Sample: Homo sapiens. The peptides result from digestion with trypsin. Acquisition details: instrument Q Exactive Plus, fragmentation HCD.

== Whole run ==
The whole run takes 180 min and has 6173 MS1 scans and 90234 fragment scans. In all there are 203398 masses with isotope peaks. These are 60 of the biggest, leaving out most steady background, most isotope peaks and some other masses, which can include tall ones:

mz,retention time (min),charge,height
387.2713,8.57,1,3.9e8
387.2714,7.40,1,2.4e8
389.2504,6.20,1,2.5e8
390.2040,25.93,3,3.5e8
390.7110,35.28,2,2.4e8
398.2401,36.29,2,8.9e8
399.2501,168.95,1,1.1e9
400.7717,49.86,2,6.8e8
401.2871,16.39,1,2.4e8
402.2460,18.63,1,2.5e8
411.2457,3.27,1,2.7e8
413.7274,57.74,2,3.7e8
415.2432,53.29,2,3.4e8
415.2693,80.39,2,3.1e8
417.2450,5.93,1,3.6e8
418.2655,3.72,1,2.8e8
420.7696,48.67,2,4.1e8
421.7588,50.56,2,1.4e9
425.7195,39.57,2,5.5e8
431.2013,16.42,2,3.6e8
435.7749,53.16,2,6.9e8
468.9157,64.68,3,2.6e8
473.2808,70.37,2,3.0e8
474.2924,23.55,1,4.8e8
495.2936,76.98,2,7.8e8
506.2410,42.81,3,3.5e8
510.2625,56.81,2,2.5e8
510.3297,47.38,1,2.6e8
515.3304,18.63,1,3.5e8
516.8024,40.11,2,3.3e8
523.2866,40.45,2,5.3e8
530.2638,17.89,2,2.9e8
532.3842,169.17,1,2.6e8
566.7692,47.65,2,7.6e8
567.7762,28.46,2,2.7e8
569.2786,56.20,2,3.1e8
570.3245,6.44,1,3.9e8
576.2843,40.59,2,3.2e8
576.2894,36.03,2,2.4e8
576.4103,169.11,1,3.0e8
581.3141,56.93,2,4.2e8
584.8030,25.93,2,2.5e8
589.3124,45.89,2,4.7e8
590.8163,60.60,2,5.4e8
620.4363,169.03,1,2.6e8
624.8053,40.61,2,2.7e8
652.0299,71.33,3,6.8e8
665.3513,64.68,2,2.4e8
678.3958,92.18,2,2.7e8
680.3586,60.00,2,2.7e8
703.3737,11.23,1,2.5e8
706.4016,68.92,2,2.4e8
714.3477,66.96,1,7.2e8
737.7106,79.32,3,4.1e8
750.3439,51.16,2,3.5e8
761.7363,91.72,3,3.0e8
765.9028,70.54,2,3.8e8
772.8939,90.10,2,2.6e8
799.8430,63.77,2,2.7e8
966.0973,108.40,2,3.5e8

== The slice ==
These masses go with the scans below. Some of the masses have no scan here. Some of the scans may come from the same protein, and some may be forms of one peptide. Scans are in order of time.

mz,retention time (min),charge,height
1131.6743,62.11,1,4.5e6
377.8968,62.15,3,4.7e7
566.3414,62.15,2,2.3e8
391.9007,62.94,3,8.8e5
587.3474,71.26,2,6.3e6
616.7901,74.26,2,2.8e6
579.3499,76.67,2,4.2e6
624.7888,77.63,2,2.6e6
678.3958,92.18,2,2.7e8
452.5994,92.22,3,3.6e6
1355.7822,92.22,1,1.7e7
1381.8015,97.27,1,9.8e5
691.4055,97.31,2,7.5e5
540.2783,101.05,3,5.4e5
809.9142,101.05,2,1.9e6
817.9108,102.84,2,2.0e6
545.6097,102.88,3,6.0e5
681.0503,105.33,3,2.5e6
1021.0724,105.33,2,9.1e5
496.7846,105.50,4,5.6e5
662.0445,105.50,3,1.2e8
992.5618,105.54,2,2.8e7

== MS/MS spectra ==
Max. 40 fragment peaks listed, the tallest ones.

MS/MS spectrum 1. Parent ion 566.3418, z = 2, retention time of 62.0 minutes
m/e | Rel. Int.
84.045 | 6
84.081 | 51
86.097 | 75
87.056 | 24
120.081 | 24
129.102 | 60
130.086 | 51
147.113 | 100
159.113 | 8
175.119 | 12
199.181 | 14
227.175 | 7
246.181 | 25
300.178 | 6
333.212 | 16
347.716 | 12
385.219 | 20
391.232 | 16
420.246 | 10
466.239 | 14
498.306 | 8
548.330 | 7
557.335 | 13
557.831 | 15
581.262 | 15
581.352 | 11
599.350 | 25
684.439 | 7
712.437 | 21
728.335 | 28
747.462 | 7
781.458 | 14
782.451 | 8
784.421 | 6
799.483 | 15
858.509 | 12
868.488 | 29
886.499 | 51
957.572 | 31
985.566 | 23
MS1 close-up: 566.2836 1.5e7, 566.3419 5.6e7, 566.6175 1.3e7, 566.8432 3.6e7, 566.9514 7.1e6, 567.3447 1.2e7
Best match: RIDITLSSVK
Reliability: 0.99
Labelled peaks: 84.081 immonium K-17, 86.097 immonium L/I, 129.102 y1-18, 130.086 y1-17, 147.113 y1, 246.181 y2, 300.178 b5^2, 333.212 y3, 347.716 b6-18^2, 385.219 b3, 391.232 b7-18^2, 420.246 y4, 498.306 b4, 557.335 prec-18^2, 557.831 prec-17^2, 599.350 b5, 684.439 a6, 712.437 b6, 747.462 y7, 781.458 b7-18, 858.509 a8, 868.488 b8-18, 886.499 b8, 957.572 a9, 985.566 b9

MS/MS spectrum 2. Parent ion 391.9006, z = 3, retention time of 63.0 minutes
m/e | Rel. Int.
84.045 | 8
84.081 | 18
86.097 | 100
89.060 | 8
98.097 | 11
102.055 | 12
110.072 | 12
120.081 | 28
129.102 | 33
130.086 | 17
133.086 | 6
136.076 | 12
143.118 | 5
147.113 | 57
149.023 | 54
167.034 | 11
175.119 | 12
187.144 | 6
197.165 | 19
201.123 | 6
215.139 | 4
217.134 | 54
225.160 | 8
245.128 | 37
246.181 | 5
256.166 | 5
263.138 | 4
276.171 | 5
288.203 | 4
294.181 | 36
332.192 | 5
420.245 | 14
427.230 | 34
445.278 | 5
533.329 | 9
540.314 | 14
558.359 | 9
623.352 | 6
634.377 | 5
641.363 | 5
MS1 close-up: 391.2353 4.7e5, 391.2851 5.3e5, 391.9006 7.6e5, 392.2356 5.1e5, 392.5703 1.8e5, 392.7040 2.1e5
Compared with scan 1, this peptide measures about 42.01 Da heavier. Recurring here: scan 1's y1, y2 and y4. Moved by the same mass: that scan's b3 to 427.230, b4 to 540.314, b5 to 641.363.
Best match: [Acetyl]-RIDITLSSVK
Reliability: 0.80
Labelled peaks: 84.081 immonium K-17, 86.097 immonium L/I, 129.102 y1-18, 130.086 y1-17, 147.113 y1, 246.181 y2, 420.245 y4, 427.230 b3, 533.329 y5, 540.314 b4, 623.352 b5-18, 634.377 y6, 641.363 b5

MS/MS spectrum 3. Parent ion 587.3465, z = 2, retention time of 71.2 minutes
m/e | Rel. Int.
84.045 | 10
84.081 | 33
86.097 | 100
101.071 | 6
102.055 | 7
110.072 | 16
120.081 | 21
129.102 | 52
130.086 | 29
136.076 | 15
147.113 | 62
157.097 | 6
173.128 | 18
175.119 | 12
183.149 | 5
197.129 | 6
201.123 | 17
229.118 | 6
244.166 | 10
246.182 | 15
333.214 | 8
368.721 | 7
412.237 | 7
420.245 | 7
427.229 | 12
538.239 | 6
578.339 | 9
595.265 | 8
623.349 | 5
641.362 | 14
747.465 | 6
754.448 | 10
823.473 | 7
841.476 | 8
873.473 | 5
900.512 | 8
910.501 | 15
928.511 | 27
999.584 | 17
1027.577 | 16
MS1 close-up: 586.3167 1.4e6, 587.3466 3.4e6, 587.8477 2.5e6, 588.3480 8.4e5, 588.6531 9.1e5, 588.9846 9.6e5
Against scan 1, this peptide measures about 42.01 Da heavier. Recurring here: scan 1's y1, y2, y3, y4 and y7. Shifted by that mass: scan 1's b3 to 427.229, b5 to 641.362, b6 to 754.448, b8 to 928.511, b9 to 1027.577.
Best match: [Acetyl]-RIDITLSSVK
Reliability: 0.75
Labelled peaks: 84.081 immonium K-17, 86.097 immonium L/I, 129.102 y1-18, 130.086 y1-17, 147.113 y1, 173.128 LS-28 internal, 201.123 LS internal, 229.118 ID internal, 246.182 y2, 333.214 y3, 368.721 b6-18^2, 412.237 b7-18^2, 420.245 y4, 427.229 b3, 578.339 prec-18^2, 623.349 b5-18, 641.362 b5, 747.465 y7, 754.448 b6, 823.473 b7-18, 841.476 b7, 900.512 a8, 910.501 b8-18, 928.511 b8, 999.584 a9, 1027.577 b9

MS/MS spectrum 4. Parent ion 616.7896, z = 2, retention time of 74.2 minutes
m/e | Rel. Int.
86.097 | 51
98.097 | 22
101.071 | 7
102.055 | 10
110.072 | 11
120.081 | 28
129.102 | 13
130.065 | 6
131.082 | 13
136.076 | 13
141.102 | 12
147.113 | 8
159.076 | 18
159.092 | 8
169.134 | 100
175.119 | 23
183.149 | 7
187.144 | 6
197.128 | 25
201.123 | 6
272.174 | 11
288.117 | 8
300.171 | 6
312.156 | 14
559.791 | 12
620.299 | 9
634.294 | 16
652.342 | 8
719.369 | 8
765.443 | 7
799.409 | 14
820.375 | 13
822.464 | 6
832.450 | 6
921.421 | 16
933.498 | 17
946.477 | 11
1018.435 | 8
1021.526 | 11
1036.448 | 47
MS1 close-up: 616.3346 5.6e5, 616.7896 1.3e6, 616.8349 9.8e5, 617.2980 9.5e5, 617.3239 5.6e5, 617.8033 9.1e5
Best match: [Delta:H(2)C(2)]-AVDTWSWGER
Reliability: 0.70
Labelled peaks: 102.055 immonium E, 159.092 immonium W, 169.134 a2, 175.119 y1, 197.128 b2, 312.156 b3, 634.294 y5, 820.375 y6, 921.421 y7, 1018.435 y8-18, 1036.448 y8

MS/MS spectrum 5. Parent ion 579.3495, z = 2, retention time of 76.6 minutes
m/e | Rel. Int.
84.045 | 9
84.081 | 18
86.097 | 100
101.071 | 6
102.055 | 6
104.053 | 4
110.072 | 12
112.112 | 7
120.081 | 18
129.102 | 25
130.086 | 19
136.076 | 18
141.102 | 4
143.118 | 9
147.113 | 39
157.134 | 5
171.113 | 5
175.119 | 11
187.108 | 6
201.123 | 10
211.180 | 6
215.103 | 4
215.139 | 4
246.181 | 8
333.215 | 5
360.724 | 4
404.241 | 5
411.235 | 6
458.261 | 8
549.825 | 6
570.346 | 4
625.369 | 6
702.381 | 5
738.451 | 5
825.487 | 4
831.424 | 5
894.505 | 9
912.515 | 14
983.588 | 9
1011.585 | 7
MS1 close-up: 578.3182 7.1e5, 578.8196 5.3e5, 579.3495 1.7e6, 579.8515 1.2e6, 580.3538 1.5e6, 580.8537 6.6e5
Compared with scan 1, this peptide measures about 26.02 Da heavier. The peaks in common include scan 1's y1, y2 and y3. Shifted by that mass: that scan's b3 to 411.235, b5 to 625.369, b6 to 738.451, b8 to 912.515, b9 to 1011.585.
Best match: [Delta:H(2)C(2)]-RIDITLSSVK
Reliability: 0.70
Labelled peaks: 84.081 immonium K-17, 86.097 immonium L/I, 129.102 y1-18, 130.086 y1-17, 147.113 y1, 187.108 SV internal, 201.123 LS internal, 215.139 IT internal, 246.181 y2, 333.215 y3, 360.724 b6-18^2, 404.241 b7-18^2, 411.235 b3, 570.346 prec-18^2, 625.369 b5, 738.451 b6, 825.487 b7, 894.505 b8-18, 912.515 b8, 983.588 a9, 1011.585 b9

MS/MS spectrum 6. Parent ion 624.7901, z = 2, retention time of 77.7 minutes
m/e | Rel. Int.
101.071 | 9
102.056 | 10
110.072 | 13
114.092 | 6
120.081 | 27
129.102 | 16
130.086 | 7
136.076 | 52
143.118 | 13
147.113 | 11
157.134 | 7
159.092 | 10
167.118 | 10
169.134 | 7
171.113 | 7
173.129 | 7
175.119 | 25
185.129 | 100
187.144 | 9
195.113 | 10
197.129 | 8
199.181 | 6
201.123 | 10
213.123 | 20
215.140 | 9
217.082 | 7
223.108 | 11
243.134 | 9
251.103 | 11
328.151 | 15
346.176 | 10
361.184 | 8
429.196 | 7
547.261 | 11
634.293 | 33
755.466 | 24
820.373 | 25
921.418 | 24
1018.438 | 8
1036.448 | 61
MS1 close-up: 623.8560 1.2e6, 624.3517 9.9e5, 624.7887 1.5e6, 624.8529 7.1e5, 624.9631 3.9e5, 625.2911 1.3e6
Best match: [Acetyl]-AVDTWSWGER
Reliability: 0.70
Labelled peaks: 102.056 immonium E, 159.092 immonium W, 175.119 y1, 185.129 a2, 195.113 b2-18, 213.123 b2, 217.082 DT internal, 328.151 b3, 361.184 y3, 429.196 b4, 547.261 y4, 634.293 y5, 820.373 y6, 921.418 y7, 1018.438 y8-18, 1036.448 y8

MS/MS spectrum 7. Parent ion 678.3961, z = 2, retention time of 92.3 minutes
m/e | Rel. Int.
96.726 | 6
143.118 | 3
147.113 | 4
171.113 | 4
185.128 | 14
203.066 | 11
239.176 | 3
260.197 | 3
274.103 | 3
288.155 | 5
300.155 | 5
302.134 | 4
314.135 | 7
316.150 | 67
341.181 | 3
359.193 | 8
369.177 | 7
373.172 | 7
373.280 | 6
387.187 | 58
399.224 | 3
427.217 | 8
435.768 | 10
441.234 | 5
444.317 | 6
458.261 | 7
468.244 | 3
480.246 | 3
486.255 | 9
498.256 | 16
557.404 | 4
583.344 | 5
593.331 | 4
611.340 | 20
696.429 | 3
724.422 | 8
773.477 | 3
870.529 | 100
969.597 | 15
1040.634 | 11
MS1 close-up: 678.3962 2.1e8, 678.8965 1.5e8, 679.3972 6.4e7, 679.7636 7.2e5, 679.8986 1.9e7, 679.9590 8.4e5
Best match: SDLAVPSELALLK
Reliability: 0.99
Labelled peaks: 143.118 AV-28 internal, 147.113 y1, 171.113 AV internal, 185.128 LA internal, 203.066 b2, 260.197 y2, 288.155 a3, 300.155 DLA internal, 314.135 PSE internal, 316.150 b3, 359.193 a4, 369.177 b4-18, 373.280 y3, 387.187 b4, 399.224 DLAV internal, 427.217 PSEL internal, 435.768 y8^2, 444.317 y4, 458.261 a5, 468.244 b5-18, 486.255 b5, 498.256 PSELA internal, 557.404 y5, 611.340 PSELAL internal, 773.477 y7, 870.529 y8, 969.597 y9, 1040.634 y10

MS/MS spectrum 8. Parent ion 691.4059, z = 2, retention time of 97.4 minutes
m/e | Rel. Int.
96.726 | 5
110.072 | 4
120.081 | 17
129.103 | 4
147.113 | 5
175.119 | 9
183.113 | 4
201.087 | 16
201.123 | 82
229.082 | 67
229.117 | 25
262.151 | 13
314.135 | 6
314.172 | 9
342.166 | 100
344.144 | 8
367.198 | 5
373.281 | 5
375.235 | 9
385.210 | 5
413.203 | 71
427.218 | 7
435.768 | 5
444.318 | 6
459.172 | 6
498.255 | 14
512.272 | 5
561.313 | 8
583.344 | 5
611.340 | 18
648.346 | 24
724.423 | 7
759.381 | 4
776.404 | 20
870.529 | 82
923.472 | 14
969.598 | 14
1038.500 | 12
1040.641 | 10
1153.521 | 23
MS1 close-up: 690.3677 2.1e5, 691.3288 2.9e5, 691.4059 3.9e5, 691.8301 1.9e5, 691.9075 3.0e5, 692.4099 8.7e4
Relative to scan 7, this peptide measures about 26.02 Da heavier. The peaks in common include scan 7's y1, y3, y4, y8, y8^2, y9 and y10. Shifted by that mass: that scan's b2 to 229.082, b3 to 342.166, b4 to 413.203, b5 to 512.272.
Best match: [Delta:H(2)C(2)]-SDLAVPSELALLK
Reliability: 0.85
Labelled peaks: 129.103 y1-18, 147.113 y1, 201.087 a2, 201.123 DL-28 internal, 229.082 b2, 229.117 DL internal, 314.135 PSE internal, 314.172 a3, 342.166 b3, 373.281 y3, 385.210 a4, 413.203 b4, 427.218 PSEL internal, 435.768 y8^2, 444.318 y4, 498.255 PSELA internal, 512.272 b5, 611.340 PSELAL internal, 870.529 y8, 969.598 y9, 1040.641 y10

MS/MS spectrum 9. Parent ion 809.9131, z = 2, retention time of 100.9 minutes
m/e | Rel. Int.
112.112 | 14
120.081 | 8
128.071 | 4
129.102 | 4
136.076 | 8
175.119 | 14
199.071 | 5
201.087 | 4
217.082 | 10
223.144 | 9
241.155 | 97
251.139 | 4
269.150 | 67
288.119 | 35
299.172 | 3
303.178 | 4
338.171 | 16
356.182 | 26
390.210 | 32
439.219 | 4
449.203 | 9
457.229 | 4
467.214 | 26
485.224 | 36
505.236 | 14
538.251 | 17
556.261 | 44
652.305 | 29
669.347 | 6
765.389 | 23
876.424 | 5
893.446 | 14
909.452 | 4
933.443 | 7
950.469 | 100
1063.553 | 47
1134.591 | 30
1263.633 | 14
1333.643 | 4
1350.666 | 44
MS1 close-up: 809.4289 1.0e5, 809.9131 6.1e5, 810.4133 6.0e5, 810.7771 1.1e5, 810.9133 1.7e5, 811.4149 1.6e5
Best match: [Delta:H(2)C(2)]-ELSEALGQIFDSQR
Reliability: 0.85
Labelled peaks: 120.081 immonium F, 128.071 a1, 175.119 y1, 199.071 SE-18 internal, 201.087 EA internal, 217.082 SE internal, 241.155 a2, 251.139 b2-18, 269.150 b2, 288.119 SEA internal, 299.172 LGQ internal, 303.178 y2, 338.171 b3-18, 356.182 b3, 390.210 y3, 457.229 a4, 467.214 b4-18, 485.224 b4, 505.236 y4, 538.251 b5-18, 556.261 b5, 652.305 y5, 669.347 b6, 765.389 y6, 876.424 y7-17, 893.446 y7, 933.443 y8-17, 950.469 y8, 1063.553 y9, 1134.591 y10, 1263.633 y11, 1333.643 y12-17, 1350.666 y12

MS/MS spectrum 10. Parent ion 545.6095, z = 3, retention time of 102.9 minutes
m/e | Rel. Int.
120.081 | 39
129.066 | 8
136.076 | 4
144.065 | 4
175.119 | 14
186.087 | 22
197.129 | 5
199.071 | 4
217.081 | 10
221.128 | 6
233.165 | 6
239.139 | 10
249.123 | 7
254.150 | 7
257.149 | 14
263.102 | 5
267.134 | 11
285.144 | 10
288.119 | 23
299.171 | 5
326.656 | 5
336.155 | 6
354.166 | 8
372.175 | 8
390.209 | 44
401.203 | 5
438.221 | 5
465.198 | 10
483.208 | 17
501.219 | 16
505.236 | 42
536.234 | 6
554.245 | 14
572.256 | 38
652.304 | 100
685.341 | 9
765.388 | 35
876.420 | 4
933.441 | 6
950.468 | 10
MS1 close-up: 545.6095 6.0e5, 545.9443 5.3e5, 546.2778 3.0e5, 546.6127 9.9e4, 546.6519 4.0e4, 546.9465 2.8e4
Relative to scan 9, the neutral mass is about 16.00 Da heavier. The peaks in common include scan 9's y1, y3, y4, y5, y6 and y8. Shifted by that mass: that scan's b2 to 285.144, b3 to 372.175, b4 to 501.219, b5 to 572.256, b6 to 685.341.
Best match: [Acetyl]-ELSEALGQIFDSQR
Reliability: 0.85
Labelled peaks: 120.081 immonium F, 144.065 a1, 175.119 y1, 186.087 GQ internal, 199.071 SE-18 internal, 217.081 SE internal, 257.149 a2, 263.102 FD internal, 267.134 b2-18, 285.144 b2, 288.119 SEA internal, 299.171 LGQ internal, 326.656 y5^2, 354.166 b3-18, 372.175 b3, 390.209 y3, 401.203 LSEA internal, 438.221 y7-18^2, 483.208 b4-18, 501.219 b4, 505.236 y4, 554.245 b5-18, 572.256 b5, 652.304 y5, 685.341 b6, 765.388 y6, 876.420 y7-17, 933.441 y8-17, 950.468 y8

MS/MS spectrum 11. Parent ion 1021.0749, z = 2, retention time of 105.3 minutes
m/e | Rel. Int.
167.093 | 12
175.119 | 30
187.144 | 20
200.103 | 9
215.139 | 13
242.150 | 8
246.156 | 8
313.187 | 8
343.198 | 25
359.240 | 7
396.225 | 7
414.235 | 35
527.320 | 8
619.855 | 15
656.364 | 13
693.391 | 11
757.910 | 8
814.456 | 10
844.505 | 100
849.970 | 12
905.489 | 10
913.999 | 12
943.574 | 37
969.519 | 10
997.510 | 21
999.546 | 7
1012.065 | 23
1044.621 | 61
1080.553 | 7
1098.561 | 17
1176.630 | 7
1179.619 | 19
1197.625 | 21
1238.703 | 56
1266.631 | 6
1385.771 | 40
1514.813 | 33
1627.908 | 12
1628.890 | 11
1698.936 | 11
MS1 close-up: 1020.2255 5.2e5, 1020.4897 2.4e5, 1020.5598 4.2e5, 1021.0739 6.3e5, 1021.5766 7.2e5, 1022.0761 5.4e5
Best match: TLQALEFH[Carbamidomethyl]TVPFQLLAR
Reliability: 0.90
Labelled peaks: 175.119 y1, 187.144 a2, 200.103 QA internal, 215.139 b2, 242.150 LQ internal, 246.156 y2, 313.187 LQA internal, 343.198 b3, 359.240 y3, 396.225 b4-18, 414.235 b4, 527.320 b5, 619.855 y10^2, 656.364 b6, 693.391 y11^2, 757.910 y12^2, 814.456 y13^2, 844.505 y7, 849.970 y14^2, 905.489 y15-17^2, 913.999 y15^2, 943.574 y8, 969.519 a8, 997.510 b8, 1012.065 prec-18^2, 1044.621 y9, 1080.553 b9-18, 1098.561 b9, 1179.619 b10-18, 1197.625 b10, 1238.703 y10, 1385.771 y11, 1514.813 y12, 1627.908 y13, 1698.936 y14

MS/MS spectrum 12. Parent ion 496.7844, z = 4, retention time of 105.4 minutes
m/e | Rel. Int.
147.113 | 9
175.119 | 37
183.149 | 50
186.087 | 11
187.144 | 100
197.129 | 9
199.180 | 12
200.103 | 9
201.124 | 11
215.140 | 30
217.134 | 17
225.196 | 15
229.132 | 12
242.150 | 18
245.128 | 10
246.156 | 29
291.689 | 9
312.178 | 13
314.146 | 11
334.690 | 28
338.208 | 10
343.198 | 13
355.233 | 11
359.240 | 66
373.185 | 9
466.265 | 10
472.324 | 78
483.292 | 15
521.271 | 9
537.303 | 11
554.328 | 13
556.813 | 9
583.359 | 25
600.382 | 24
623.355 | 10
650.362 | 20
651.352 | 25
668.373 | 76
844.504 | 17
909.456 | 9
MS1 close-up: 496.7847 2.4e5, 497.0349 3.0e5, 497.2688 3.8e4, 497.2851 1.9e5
Against scan 11, this peptide measures about 57.03 Da lighter. The peaks in common include that scan's b2, b3, y1, y2, y3 and y7.
Best match: TLQALEFHTVPFQLLAR
Reliability: 0.99
Labelled peaks: 175.119 y1, 187.144 a2, 197.129 b2-18, 200.103 QA internal, 201.124 TV internal, 215.140 b2, 217.134 PF-28 internal, 229.132 y2-17, 242.150 LQ internal, 245.128 PF internal, 246.156 y2, 343.198 b3, 355.233 QLL internal, 359.240 y3, 373.185 PFQ internal, 472.324 y4, 521.271 b9^2, 583.359 y5-17, 600.382 y5, 844.504 y7

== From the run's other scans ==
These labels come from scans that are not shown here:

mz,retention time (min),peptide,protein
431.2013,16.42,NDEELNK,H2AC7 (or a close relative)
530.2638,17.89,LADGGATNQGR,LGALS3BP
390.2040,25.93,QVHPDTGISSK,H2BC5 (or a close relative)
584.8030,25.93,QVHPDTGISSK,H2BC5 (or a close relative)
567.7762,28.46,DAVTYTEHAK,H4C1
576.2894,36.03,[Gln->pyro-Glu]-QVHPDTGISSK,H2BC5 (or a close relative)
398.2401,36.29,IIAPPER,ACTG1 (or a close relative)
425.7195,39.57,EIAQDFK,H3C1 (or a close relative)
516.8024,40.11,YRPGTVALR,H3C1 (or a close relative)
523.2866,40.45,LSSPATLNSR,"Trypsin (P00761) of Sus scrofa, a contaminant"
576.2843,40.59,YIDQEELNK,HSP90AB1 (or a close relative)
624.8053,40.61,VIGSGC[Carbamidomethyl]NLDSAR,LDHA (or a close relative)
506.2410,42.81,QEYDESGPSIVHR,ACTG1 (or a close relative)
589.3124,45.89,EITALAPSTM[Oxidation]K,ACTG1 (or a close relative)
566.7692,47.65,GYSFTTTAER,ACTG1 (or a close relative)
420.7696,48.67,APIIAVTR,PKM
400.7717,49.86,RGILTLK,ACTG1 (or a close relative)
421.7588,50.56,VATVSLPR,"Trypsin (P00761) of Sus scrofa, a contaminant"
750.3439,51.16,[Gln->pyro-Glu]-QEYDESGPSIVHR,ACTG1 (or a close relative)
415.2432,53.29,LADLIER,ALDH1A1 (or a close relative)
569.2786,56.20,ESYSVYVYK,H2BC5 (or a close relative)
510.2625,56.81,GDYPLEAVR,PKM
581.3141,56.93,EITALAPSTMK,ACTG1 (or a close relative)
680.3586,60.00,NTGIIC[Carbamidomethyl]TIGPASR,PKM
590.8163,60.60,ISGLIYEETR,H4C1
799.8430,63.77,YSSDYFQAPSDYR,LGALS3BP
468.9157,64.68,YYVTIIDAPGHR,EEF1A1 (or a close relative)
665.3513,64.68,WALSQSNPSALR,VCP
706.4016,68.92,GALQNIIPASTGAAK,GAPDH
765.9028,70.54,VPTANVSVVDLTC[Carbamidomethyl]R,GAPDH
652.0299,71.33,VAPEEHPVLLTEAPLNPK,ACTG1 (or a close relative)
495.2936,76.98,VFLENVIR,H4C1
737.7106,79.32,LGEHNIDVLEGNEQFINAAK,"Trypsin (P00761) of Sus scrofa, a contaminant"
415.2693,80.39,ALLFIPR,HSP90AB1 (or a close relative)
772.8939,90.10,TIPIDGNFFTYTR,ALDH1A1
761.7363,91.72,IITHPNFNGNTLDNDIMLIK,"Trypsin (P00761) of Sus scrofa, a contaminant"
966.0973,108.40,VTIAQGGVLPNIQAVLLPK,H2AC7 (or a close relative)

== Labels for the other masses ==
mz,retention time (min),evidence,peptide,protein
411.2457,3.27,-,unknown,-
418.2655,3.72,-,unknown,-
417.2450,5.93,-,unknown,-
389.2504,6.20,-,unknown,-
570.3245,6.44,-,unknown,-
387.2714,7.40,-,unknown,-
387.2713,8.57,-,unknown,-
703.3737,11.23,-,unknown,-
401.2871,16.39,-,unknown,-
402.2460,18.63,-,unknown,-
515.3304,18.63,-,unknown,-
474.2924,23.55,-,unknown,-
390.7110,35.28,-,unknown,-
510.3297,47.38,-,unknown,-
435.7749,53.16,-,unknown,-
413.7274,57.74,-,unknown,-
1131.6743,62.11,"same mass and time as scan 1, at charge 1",RIDITLSSVK,LGALS3BP
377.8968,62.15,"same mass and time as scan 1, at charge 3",RIDITLSSVK,LGALS3BP
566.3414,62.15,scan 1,RIDITLSSVK,LGALS3BP
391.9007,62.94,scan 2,[Acetyl]-RIDITLSSVK (uncertain),"LGALS3BP, if the peptide is right"
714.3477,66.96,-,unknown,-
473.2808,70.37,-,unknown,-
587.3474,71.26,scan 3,[Acetyl]-RIDITLSSVK (uncertain),"LGALS3BP, if the peptide is right"
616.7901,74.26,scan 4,[Delta:H(2)C(2)]-AVDTWSWGER (uncertain),"LGALS3BP, if the peptide is right"
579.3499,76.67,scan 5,[Delta:H(2)C(2)]-RIDITLSSVK (uncertain),"LGALS3BP, if the peptide is right"
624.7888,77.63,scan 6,[Acetyl]-AVDTWSWGER (uncertain),"LGALS3BP, if the peptide is right"
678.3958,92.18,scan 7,SDLAVPSELALLK,LGALS3BP
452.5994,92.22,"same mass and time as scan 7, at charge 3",SDLAVPSELALLK,LGALS3BP
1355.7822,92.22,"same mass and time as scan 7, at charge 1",SDLAVPSELALLK,LGALS3BP
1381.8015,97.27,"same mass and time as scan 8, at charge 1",[Delta:H(2)C(2)]-SDLAVPSELALLK,LGALS3BP
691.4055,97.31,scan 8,[Delta:H(2)C(2)]-SDLAVPSELALLK,LGALS3BP
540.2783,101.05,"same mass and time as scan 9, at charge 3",[Delta:H(2)C(2)]-ELSEALGQIFDSQR,LGALS3BP
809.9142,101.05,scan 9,[Delta:H(2)C(2)]-ELSEALGQIFDSQR,LGALS3BP
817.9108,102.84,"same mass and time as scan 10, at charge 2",[Acetyl]-ELSEALGQIFDSQR,LGALS3BP
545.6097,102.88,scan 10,[Acetyl]-ELSEALGQIFDSQR,LGALS3BP
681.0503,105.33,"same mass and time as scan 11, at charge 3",TLQALEFH[Carbamidomethyl]TVPFQLLAR,LGALS3BP
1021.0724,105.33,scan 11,TLQALEFH[Carbamidomethyl]TVPFQLLAR,LGALS3BP
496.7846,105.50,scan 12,TLQALEFHTVPFQLLAR,LGALS3BP
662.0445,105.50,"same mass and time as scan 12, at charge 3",TLQALEFHTVPFQLLAR,LGALS3BP
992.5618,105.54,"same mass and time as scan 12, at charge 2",TLQALEFHTVPFQLLAR,LGALS3BP
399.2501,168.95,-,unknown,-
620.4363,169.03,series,"likely an ethoxylated polymer, one of a series with steps of C2H4O",-
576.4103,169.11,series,"likely an ethoxylated polymer, one of a series with steps of C2H4O",-
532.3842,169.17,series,"likely an ethoxylated polymer, one of a series with steps of C2H4O",-

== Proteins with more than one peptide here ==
- Scans 1, 7, 8, 9, 10, 11 and 12: 4 peptides of Galectin-3-binding protein (LGALS3BP, Q08380). These scans cover residues 138-151, 216-225, 311-323 and 377-393 of its 585 residues. Scans 2, 3, 4, 5 and 6 may belong here too.